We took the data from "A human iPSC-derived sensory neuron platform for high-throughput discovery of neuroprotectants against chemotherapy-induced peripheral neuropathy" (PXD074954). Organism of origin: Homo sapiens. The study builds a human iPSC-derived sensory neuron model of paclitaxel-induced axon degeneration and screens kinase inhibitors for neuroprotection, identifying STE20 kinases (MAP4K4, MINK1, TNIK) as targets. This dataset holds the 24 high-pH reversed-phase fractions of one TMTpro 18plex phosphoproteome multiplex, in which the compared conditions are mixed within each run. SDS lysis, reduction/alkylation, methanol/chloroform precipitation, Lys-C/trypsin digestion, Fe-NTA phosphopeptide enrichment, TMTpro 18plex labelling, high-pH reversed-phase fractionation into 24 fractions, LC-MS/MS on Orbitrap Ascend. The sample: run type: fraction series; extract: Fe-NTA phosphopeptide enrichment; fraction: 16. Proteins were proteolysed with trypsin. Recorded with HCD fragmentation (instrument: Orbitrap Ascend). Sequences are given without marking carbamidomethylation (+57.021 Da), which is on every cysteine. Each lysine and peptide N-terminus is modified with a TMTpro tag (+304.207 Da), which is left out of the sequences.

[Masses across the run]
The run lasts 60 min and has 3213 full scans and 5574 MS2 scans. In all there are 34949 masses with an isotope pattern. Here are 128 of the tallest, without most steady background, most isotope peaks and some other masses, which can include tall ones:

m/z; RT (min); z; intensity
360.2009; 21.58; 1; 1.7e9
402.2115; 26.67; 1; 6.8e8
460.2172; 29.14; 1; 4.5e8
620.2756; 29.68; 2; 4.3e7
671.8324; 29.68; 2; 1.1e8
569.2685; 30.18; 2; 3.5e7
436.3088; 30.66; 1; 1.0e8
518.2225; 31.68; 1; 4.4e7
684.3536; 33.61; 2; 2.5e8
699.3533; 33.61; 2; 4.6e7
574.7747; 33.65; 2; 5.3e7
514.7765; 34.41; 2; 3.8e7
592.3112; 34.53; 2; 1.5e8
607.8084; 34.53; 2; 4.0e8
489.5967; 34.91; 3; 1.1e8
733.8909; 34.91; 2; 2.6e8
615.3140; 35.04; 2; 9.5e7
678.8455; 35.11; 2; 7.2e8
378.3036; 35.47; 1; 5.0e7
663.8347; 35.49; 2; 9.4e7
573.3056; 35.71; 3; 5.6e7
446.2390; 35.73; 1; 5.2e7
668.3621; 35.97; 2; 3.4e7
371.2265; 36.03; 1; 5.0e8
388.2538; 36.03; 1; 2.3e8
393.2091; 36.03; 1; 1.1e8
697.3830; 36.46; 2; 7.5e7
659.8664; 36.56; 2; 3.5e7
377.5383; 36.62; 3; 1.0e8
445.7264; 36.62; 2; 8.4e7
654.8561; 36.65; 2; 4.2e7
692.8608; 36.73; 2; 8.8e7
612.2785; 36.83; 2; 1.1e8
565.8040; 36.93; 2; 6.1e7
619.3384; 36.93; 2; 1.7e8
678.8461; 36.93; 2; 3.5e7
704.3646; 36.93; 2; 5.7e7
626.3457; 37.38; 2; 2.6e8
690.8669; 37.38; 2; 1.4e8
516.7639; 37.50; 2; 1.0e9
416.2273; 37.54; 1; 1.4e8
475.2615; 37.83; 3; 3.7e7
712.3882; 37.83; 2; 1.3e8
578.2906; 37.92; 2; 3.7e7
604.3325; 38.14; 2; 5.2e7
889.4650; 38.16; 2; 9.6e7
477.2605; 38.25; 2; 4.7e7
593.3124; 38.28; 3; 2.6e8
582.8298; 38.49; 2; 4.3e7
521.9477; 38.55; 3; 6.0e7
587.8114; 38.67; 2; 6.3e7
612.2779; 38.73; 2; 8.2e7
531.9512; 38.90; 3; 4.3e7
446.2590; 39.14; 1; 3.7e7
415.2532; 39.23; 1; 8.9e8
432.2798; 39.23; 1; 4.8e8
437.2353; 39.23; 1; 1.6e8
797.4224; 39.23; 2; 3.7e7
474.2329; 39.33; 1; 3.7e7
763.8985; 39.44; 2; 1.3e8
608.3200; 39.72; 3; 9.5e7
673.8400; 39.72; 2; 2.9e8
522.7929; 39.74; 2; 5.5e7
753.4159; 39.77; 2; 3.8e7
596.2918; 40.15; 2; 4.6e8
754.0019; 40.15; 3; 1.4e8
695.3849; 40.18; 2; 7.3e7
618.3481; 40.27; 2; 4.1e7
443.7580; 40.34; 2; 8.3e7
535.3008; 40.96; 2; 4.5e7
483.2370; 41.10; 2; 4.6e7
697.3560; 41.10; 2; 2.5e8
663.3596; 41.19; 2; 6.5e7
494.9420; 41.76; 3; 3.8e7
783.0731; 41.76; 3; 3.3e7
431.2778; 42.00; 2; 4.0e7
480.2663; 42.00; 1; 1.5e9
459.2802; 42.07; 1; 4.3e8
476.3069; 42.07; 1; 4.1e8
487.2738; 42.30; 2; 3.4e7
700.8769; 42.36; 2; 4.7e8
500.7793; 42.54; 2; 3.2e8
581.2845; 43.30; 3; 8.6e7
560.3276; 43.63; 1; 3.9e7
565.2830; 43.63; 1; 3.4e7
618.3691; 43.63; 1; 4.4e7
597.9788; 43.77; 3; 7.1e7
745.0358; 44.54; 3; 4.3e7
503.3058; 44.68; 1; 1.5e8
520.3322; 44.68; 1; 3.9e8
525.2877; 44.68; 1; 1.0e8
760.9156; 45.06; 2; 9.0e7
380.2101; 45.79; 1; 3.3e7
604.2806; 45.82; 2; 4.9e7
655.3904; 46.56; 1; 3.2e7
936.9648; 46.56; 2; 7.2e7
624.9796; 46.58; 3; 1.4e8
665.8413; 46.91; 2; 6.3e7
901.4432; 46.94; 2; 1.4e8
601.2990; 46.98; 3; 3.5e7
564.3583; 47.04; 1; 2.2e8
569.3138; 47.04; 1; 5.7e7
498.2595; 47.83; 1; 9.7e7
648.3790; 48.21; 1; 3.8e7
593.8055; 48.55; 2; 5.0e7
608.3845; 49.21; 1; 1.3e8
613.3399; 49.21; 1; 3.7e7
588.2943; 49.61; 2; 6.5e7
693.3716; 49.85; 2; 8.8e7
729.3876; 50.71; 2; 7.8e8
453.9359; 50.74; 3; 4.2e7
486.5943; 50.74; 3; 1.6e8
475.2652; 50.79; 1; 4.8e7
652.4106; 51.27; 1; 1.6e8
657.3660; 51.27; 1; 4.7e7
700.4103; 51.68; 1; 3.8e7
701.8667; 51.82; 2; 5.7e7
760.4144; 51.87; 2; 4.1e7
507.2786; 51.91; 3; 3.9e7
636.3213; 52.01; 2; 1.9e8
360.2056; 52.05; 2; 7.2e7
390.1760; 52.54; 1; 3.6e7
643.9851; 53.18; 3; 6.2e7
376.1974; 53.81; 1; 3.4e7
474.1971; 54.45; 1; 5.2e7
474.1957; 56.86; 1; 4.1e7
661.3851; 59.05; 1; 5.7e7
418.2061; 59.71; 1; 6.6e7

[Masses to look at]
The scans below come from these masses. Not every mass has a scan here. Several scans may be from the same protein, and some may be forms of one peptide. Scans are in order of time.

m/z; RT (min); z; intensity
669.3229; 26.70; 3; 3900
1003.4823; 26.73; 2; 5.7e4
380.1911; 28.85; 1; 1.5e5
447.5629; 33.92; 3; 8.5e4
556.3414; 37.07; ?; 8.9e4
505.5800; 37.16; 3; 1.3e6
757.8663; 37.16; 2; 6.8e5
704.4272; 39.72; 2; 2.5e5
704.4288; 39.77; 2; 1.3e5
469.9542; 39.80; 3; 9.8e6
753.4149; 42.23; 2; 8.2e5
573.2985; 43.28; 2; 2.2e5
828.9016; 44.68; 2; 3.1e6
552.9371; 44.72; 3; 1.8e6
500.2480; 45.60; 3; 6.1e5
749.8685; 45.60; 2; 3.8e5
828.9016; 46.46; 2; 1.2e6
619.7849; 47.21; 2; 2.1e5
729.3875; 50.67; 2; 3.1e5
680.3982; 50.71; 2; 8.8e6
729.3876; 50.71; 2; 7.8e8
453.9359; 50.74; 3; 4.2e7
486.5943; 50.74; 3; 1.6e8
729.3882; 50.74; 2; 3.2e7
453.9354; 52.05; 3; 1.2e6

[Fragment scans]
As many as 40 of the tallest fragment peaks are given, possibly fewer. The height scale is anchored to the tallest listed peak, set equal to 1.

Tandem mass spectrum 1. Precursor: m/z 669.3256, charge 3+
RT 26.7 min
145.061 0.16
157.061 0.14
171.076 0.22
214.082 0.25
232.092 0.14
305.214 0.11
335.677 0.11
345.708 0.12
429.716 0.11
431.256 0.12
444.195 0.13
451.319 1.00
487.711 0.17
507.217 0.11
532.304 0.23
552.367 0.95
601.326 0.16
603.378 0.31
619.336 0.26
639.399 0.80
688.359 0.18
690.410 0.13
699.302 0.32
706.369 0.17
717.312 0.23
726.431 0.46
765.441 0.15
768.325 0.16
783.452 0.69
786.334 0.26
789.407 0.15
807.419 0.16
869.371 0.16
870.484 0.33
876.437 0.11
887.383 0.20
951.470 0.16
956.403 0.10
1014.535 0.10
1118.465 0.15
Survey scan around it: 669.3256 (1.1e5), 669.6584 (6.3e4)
What each peak is: 451.319: y1 | 552.367: y2 | 639.399: y3 | 726.431: y4 | 783.452: y5 | 870.484: y6 | 1014.535: y8 | 717.312: b4 | 765.441: y5-H2O | 431.256: b2-H3PO4 | 532.304: b3-H3PO4 | 619.336: b4-H3PO4 | 699.302: b4-H2O | 706.369: b5-H3PO4 | 786.334: b5-H2O | 807.419: b6-H3PO4 | 887.383: b6-H2O | 951.470: b8-H3PO4 | 1118.465: b9-H2O | 145.061: SG internal | 214.082: SGS-H2O internal | 232.092: SGS internal | 305.214: cleaved tag
Peptide matches:
- GS(+79.97)TSSTSGSSGSSTK, probability 95%

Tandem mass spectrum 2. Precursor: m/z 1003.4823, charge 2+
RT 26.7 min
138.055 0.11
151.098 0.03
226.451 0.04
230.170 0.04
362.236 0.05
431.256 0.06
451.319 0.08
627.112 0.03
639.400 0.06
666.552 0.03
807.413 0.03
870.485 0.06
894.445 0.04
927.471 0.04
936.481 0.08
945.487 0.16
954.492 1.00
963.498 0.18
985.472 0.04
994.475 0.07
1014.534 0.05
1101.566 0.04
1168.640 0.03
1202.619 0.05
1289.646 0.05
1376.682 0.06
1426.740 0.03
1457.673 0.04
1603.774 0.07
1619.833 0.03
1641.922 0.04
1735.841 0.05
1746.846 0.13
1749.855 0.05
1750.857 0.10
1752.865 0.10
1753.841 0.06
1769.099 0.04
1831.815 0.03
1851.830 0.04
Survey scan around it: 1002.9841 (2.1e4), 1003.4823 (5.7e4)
The same neutral mass as scan 1, at another charge and at about the same time. Recurring here: scan 1's y1, y3, y6 and y8.
What each peak is: 451.319: y1 | 639.400: y3 | 870.485: y6 | 1014.534: y8 | 1101.566: y9 | 1202.619: y10 | 1289.646: y11 | 1376.682: y12 | 362.236: b1 | 431.256: b2-H3PO4 | 807.413: b6-H3PO4 | 894.445: b7-H3PO4 | 1457.673: b14-H3PO4 | 954.492: precursor-H3PO4++ | 994.475: precursor-H2O++
Peptide matches:
- GS(+79.97)TSSTSGSSGSSTK, probability 90%
- GST(+79.97)SSTSGSSGSSTK, probability 5%
The fragments leave the site open.

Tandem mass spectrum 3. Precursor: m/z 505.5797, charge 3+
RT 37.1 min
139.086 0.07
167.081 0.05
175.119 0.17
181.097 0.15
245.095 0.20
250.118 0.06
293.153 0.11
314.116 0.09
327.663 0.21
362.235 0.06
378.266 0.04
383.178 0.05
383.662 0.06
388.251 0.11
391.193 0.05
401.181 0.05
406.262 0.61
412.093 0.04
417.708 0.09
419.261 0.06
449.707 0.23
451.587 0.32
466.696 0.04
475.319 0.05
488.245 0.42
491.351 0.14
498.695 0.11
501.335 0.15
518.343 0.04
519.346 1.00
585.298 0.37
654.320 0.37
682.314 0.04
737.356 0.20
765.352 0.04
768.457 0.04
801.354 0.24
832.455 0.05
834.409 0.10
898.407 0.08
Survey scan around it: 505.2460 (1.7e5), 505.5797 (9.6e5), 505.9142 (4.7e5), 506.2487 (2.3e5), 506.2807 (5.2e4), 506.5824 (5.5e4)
What each peak is: 175.119: y1 | 391.193: y3 | 488.245: y4 | 585.298: y5 | 293.153: y5++ | 498.695: y8++ | 406.262: b1 | 519.346: b2 | 654.320: y6-H3PO4 | 327.663: y6-H3PO4++ | 801.354: y7-H3PO4 | 401.181: y7-H3PO4++ | 898.407: y8-H3PO4 | 449.707: y8-H3PO4++ | 466.696: y8-CH4SO++ | 501.335: b2-H2O | 832.455: b5-H3PO4 | 378.266: a1 | 491.351: a2 | 245.095: PM(+15.99) internal | 412.093: PM(+15.99)S(+79.97) internal
Peptide matches:
- TLPM(+15.99)S(+79.97)PPSER, probability 99%

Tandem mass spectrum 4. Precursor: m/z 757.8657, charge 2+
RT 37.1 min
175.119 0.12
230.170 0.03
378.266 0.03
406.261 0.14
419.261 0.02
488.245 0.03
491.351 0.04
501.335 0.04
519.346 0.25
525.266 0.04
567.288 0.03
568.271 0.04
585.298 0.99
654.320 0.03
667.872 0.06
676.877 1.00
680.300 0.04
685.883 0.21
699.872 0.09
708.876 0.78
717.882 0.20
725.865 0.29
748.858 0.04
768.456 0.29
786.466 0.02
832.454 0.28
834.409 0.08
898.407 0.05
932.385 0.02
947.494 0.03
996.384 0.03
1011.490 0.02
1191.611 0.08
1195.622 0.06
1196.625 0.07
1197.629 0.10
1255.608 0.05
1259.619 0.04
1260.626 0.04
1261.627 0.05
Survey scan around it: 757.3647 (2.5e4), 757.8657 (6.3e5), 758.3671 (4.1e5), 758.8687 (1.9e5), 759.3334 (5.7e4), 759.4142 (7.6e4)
Same neutral mass as scan 3, at another charge and at about the same time. Recurring here: scan 3's b1, b2, y1, y4 and y5.
What each peak is: 175.119: y1 | 488.245: y4 | 585.298: y5 | 996.384: y8 | 406.261: b1 | 519.346: b2 | 567.288: y5-H2O | 568.271: y5-NH3 | 654.320: y6-H3PO4 | 898.407: y8-H3PO4 | 932.385: y8-CH4SO | 1011.490: y9-H3PO4 | 501.335: b2-H2O | 832.454: b5-H3PO4 | 378.266: a1 | 491.351: a2 | 708.876: precursor-H3PO4++ | 725.865: precursor-CH4SO++ | 748.858: precursor-H2O++
Peptide matches:
- TLPM(+15.99)S(+79.97)PPSER, probability 99%

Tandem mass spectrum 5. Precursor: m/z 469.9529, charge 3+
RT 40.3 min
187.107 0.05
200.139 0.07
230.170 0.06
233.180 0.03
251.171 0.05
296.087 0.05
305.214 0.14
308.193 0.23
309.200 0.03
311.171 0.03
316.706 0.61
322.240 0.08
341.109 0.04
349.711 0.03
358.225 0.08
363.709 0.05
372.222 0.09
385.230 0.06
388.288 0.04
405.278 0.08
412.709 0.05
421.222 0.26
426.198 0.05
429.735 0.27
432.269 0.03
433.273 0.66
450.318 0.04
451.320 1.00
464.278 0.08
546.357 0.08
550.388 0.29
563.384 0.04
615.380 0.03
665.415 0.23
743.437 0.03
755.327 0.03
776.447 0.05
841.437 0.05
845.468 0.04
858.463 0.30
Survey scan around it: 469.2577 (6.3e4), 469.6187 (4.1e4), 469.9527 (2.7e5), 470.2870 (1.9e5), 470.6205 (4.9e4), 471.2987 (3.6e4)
What each peak is: 451.320: y1 | 550.388: y2 | 665.415: y3 | 433.273: b1 | 546.357: b2 | 615.380: b3 | 743.437: b4 | 858.463: b5 | 776.447: y4-NH3 | 845.468: y5-NH3 | 841.437: b5-NH3 | 405.278: a1 | 464.278: precursor-NH3+++ | 311.171: IS(-18.01)Q internal | 426.198: IS(-18.01)QD internal | 305.214: cleaved tag
Peptide matches:
- QIS(-18.01)QDVK, probability 90%

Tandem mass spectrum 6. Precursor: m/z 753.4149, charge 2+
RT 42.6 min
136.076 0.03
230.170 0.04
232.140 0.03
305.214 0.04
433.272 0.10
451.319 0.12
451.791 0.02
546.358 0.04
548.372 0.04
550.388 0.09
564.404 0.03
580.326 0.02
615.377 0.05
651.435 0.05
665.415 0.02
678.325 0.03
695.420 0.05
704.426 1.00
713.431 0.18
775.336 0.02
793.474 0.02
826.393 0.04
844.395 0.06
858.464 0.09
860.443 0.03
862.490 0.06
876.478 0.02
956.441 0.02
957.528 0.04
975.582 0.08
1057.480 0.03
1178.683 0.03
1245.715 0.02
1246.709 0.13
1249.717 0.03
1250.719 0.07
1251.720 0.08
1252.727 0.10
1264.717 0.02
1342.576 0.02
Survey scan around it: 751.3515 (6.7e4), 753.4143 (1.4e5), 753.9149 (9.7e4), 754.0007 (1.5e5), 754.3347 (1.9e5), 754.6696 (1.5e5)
Compared with scan 5, this peptide measures about 97.98 Da heavier. The peaks in common include that scan's b1, b2, y1, y2 and y3. Shifted by that mass: scan 5's b5 to 956.441.
What each peak is: 451.319: y1 | 550.388: y2 | 665.415: y3 | 793.474: y4 | 433.272: b1 | 546.358: b2 | 956.441: b5 | 862.490: y5-H3PO4 | 975.582: y6-H3PO4 | 615.377: b3-H3PO4 | 858.464: b5-H3PO4 | 957.528: b6-H3PO4 | 704.426: precursor-H3PO4++ | 305.214: cleaved tag
Peptide matches:
- QIS(+79.97)QDVK, probability 99%

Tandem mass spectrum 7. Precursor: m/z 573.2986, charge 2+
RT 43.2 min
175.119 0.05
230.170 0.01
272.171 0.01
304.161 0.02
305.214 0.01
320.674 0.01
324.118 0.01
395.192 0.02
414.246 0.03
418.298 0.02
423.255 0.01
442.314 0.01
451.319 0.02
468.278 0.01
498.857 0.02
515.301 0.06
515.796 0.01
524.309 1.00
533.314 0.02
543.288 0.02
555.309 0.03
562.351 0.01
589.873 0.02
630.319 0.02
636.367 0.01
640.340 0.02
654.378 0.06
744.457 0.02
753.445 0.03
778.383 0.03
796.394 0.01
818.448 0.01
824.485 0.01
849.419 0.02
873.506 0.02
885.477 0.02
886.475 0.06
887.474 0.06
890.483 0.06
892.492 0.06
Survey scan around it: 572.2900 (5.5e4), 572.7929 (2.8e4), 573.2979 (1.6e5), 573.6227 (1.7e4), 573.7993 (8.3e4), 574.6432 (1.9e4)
What each peak is: 175.119: y1 | 304.161: y2 | 418.298: b1 | 562.351: b3 | 630.319: y6-H3PO4 | 744.457: b5-H3PO4 | 873.506: b6-H3PO4 | 524.309: precursor-H3PO4++ | 305.214: cleaved tag
Peptide matches:
- LGSLS(+79.97)ER, probability 95%

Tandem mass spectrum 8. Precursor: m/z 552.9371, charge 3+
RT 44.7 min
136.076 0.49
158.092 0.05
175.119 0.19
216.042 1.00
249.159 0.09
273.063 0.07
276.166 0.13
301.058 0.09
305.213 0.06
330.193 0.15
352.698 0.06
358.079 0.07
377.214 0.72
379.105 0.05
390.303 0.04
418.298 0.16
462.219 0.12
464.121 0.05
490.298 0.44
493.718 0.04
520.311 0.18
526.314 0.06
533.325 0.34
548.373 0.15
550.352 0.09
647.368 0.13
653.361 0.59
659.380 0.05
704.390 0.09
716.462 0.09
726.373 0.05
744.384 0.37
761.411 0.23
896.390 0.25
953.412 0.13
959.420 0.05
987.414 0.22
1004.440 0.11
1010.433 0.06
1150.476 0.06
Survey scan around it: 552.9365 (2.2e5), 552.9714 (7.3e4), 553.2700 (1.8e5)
What each peak is: 175.119: y1 | 276.166: y2 | 377.214: y3 | 490.298: y4 | 653.361: y5 | 896.390: y6 | 953.412: y7 | 1010.433: y8 | 418.298: b1 | 533.325: b2 | 647.368: b3 | 704.390: b4 | 761.411: b5 | 1004.440: b6 | 158.092: y1-NH3 | 744.384: b5-NH3 | 987.414: b6-NH3 | 1150.476: b7-NH3 | 390.303: a1 | 273.063: GY(+79.97)-CO internal | 301.058: GY(+79.97) internal | 358.079: GGY(+79.97) internal | 464.121: GY(+79.97)Y internal | 136.076: imm. Y | 216.042: imm. Y(ph) | 305.213: cleaved tag
Peptide matches:
- LDNGGY(+79.97)YITTR, probability 98%

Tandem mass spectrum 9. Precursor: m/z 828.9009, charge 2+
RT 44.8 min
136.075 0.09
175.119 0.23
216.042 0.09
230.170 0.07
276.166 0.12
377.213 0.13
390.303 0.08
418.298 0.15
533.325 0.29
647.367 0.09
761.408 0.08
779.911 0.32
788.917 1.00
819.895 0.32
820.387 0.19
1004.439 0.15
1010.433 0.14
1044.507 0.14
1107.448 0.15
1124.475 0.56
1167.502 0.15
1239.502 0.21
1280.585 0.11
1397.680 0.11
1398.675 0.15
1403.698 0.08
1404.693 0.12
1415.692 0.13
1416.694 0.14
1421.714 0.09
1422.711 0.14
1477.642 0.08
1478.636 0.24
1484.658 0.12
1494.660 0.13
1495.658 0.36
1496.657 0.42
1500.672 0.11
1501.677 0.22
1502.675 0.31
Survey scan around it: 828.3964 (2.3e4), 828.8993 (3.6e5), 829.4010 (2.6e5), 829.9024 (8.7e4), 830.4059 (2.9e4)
The same neutral mass as scan 8, in a different charge state and at about the same time. Recurring here: scan 8's b2, b3, b5, b6, y1, y2, y3 and y8.
What each peak is: 175.119: y1 | 276.166: y2 | 377.213: y3 | 1010.433: y8 | 1124.475: y9 | 1239.502: y10 | 418.298: b1 | 533.325: b2 | 647.367: b3 | 761.408: b5 | 1004.439: b6 | 1167.502: b7 | 1280.585: b8 | 1107.448: y9-NH3 | 390.303: a1 | 779.911: precursor-H3PO4++ | 819.895: precursor-H2O++ | 820.387: precursor-NH3++ | 136.075: imm. Y | 216.042: imm. Y(ph)
Peptide matches:
- LDNGGY(+79.97)YITTR, probability 95%

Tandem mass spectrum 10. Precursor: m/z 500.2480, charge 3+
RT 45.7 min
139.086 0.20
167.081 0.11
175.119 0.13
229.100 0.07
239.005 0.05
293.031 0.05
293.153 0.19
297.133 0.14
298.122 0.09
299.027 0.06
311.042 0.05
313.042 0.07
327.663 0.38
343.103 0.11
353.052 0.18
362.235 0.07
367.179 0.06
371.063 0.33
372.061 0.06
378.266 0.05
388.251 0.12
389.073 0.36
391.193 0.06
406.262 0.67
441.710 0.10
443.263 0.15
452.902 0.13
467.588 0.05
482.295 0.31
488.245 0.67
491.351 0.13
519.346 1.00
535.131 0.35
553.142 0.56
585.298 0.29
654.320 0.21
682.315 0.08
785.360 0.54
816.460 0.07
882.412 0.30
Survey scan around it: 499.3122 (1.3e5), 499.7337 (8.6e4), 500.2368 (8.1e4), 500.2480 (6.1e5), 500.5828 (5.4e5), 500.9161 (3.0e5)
Against scan 4, the neutral mass is about 15.99 Da lighter. Recurring here: that scan's b1, b2, y1, y4 and y5.
What each peak is: 175.119: y1 | 391.193: y3 | 488.245: y4 | 585.298: y5 | 293.153: y5++ | 406.262: b1 | 519.346: b2 | 654.320: y6-H3PO4 | 327.663: y6-H3PO4++ | 785.360: y7-H3PO4 | 882.412: y8-H3PO4 | 441.710: y8-H3PO4++ | 816.460: b5-H3PO4 | 378.266: a1 | 491.351: a2 | 467.588: precursor-H3PO4+++ | 229.100: PM internal
Peptide matches:
- TLPMS(+79.97)PPSER, probability 99%

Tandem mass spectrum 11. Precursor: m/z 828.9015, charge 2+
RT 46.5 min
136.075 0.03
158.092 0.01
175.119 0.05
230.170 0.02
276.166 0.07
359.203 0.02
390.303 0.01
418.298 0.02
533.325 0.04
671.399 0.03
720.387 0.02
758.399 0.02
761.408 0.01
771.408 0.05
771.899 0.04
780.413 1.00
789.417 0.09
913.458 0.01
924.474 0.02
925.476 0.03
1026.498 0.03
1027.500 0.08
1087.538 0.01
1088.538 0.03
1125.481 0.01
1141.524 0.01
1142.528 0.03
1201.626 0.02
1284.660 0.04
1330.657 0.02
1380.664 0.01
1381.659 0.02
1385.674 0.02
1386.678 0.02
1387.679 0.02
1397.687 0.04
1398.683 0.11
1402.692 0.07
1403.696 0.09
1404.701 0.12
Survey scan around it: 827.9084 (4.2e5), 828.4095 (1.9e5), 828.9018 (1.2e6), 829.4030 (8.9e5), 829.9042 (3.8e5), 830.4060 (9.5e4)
The same neutral mass as scan 8, in a different charge state, but 2 min later. A modification may sit on another residue here, which would move the fragments between the two sites. Recurring here: scan 8's b1, b2, b5, y1 and y2.
What each peak is: 175.119: y1 | 276.166: y2 | 418.298: b1 | 533.325: b2 | 761.408: b5 | 924.474: b6 | 1087.538: b7 | 158.092: y1-NH3 | 359.203: y3-H3PO4 | 1026.498: y9-H3PO4 | 1141.524: y10-H3PO4 | 390.303: a1 | 136.075: imm. Y
Peptide matches:
- LDNGGYYIT(+79.97)TR, probability 95%

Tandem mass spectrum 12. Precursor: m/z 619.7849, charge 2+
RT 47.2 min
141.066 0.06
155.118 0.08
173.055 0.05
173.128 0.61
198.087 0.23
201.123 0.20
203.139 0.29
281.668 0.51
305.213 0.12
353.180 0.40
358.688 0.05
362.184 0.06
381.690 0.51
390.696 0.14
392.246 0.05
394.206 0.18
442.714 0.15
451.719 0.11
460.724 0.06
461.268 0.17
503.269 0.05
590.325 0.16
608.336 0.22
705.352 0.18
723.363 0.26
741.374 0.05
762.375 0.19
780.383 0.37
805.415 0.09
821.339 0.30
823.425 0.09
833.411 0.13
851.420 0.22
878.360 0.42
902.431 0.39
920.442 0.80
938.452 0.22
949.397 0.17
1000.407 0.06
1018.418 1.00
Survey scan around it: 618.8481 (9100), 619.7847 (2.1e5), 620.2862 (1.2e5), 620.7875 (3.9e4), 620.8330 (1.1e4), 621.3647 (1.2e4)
What each peak is: 203.139: y2 | 392.246: b1 | 821.339: b4 | 878.360: b5 | 949.397: b6 | 461.268: b2-H3PO4 | 608.336: b3-H3PO4 | 723.363: b4-H3PO4 | 780.383: b5-H3PO4 | 851.420: b6-H3PO4 | 938.452: b7-H3PO4 | 1018.418: b7-H2O | 305.213: cleaved tag
Peptide matches:
- SS(+79.97)FDGASLA, probability 98%

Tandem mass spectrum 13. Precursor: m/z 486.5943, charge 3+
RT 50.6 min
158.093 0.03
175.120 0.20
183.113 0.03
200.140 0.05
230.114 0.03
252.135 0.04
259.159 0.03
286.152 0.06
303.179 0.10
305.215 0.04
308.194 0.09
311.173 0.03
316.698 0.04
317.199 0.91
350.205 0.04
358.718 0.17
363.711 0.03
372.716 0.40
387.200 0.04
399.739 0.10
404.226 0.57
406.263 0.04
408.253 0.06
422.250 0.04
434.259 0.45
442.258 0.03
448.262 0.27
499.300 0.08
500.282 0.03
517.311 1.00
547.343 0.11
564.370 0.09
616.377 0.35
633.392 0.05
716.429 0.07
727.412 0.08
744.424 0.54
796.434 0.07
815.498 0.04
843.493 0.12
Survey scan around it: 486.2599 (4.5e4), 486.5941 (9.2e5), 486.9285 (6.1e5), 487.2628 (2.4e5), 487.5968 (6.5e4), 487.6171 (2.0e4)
What each peak is: 175.120: y1 | 303.179: y2 | 404.226: y3 | 517.311: y4 | 259.159: y4++ | 616.377: y5 | 434.259: b1 | 547.343: b2 | 158.093: y1-NH3 | 286.152: y2-NH3 | 387.200: y3-NH3 | 499.300: y4-H2O | 500.282: y4-NH3 | 727.412: y6-NH3 | 843.493: b5-H3PO4 | 406.263: a1 | 230.114: TQ internal | 305.215: cleaved tag
Peptide matches:
- ELS(+79.97)QVLTQR, probability 99%

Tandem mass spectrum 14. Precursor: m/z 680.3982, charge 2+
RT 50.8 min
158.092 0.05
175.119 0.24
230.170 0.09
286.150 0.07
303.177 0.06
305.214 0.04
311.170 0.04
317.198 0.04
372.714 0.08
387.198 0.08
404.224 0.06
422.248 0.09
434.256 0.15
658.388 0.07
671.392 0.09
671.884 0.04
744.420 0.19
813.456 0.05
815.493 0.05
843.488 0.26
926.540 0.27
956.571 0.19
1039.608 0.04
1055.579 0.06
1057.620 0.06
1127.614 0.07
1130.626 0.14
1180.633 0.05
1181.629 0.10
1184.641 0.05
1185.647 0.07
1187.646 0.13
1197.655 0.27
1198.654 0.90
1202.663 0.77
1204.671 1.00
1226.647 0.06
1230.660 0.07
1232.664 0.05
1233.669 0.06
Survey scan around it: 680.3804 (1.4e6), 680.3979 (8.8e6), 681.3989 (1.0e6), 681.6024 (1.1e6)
Against scan 13, the neutral mass is about 97.98 Da lighter. Shared peaks include that scan's b1, y1, y2 and y3.
What each peak is: 175.119: y1 | 303.177: y2 | 404.224: y3 | 813.456: y7 | 926.540: y8 | 434.256: b1 | 744.420: b4 | 843.488: b5 | 956.571: b6 | 1057.620: b7 | 158.092: y1-NH3 | 286.150: y2-NH3 | 387.198: y3-NH3 | 1039.608: b7-H2O | 815.493: a5 | 671.392: precursor-H2O++ | 671.884: precursor-NH3++ | 311.170: LS(-18.01)Q internal | 305.214: cleaved tag
Peptide matches:
- ELS(-18.01)QVLTQR, probability 80%

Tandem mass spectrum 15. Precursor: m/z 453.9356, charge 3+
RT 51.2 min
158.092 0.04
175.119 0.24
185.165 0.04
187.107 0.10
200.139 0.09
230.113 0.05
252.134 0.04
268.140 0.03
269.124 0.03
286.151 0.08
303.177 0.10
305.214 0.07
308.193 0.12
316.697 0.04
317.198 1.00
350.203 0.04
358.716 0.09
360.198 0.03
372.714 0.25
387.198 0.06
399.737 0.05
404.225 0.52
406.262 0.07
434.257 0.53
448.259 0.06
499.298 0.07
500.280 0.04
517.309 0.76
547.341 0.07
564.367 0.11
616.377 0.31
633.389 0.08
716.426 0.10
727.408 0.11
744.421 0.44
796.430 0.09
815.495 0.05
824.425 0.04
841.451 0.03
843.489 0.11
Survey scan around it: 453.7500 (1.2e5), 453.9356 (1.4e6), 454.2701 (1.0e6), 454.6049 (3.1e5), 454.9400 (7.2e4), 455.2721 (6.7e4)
Against scan 13, this peptide measures about 97.98 Da lighter. Shared peaks include scan 13's b1, b2, y1, y2, y3, y4 and y5.
What each peak is: 175.119: y1 | 303.177: y2 | 404.225: y3 | 517.309: y4 | 616.377: y5 | 434.257: b1 | 547.341: b2 | 744.421: b4 | 843.489: b5 | 158.092: y1-NH3 | 286.151: y2-NH3 | 387.198: y3-NH3 | 499.298: y4-H2O | 500.280: y4-NH3 | 796.430: y7-NH3 | 406.262: a1 | 716.426: a4 | 815.495: a5 | 448.259: precursor-NH3+++ | 230.113: TQ internal | 305.214: cleaved tag
Peptide matches:
- ELS(-18.01)QVLTQR, probability 85%

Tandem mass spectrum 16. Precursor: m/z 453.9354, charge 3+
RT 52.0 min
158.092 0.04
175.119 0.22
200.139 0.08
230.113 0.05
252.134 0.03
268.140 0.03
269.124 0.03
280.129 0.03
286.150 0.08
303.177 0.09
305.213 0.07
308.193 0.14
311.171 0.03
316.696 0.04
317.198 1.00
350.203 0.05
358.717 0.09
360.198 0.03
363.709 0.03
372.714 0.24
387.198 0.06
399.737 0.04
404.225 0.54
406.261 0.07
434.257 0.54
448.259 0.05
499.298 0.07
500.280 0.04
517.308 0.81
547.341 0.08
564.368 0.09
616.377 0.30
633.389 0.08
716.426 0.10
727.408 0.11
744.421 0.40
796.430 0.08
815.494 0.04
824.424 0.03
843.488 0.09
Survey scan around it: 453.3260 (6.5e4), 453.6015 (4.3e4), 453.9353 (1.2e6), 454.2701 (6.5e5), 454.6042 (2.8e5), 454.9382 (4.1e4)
Same precursor as scan 15. The peaks in common include scan 15's b2, b4, b5, y1, y2, y3, y4 and y5.
What each peak is: 175.119: y1 | 303.177: y2 | 404.225: y3 | 517.308: y4 | 616.377: y5 | 434.257: b1 | 547.341: b2 | 744.421: b4 | 843.488: b5 | 158.092: y1-NH3 | 286.150: y2-NH3 | 387.198: y3-NH3 | 499.298: y4-H2O | 500.280: y4-NH3 | 796.430: y7-NH3 | 406.261: a1 | 716.426: a4 | 815.494: a5 | 448.259: precursor-NH3+++ | 230.113: TQ internal | 311.171: LS(-18.01)Q internal | 305.213: cleaved tag
Peptide matches:
- ELS(-18.01)QVLTQR, probability 85%

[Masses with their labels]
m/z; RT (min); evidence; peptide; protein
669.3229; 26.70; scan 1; GS(+79.97)TSSTSGSSGSSTK; SLTM
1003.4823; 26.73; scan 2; GS(+79.97)TSSTSGSSGSSTK (site uncertain); SLTM
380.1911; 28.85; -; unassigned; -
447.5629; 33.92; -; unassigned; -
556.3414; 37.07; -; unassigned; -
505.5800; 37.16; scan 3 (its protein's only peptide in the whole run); TLPM(+15.99)S(+79.97)PPSER; ZBTB5 (rests on one peptide)
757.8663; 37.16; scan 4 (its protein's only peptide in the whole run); TLPM(+15.99)S(+79.97)PPSER; ZBTB5 (rests on one peptide)
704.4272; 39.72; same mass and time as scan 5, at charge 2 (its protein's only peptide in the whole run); QIS(-18.01)QDVK; AMPD2 (rests on one peptide)
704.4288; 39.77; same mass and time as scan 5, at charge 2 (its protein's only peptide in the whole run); QIS(-18.01)QDVK; AMPD2 (rests on one peptide)
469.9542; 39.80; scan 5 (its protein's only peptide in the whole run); QIS(-18.01)QDVK; AMPD2 (rests on one peptide)
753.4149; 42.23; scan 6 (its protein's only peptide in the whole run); QIS(+79.97)QDVK; AMPD2 (rests on one peptide)
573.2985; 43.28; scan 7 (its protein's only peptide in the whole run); LGSLS(+79.97)ER; PLIN3 (rests on one peptide)
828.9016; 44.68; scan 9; LDNGGY(+79.97)YITTR; FYN (or a close relative)
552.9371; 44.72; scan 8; LDNGGY(+79.97)YITTR; FYN (or a close relative)
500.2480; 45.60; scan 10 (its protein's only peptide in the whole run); TLPMS(+79.97)PPSER; ZBTB5 (rests on one peptide)
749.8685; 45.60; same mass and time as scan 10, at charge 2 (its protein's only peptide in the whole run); TLPMS(+79.97)PPSER; ZBTB5 (rests on one peptide)
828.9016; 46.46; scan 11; LDNGGYYIT(+79.97)TR; FYN (or a close relative)
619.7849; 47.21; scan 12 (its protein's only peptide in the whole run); SS(+79.97)FDGASLA; GRAMD2B (rests on one peptide)
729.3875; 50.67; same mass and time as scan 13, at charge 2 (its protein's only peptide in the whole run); ELS(+79.97)QVLTQR; CAPZB (rests on one peptide)
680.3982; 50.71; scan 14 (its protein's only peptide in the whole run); ELS(-18.01)QVLTQR (uncertain); CAPZB, if the peptide is right (rests on one peptide)
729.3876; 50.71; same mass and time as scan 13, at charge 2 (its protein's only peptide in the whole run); ELS(+79.97)QVLTQR; CAPZB (rests on one peptide)
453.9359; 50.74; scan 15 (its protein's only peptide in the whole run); ELS(-18.01)QVLTQR; CAPZB (rests on one peptide)
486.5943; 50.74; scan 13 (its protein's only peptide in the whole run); ELS(+79.97)QVLTQR; CAPZB (rests on one peptide)
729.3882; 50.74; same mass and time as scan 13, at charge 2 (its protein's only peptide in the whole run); ELS(+79.97)QVLTQR; CAPZB (rests on one peptide)
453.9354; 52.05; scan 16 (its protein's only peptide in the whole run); ELS(-18.01)QVLTQR; CAPZB (rests on one peptide)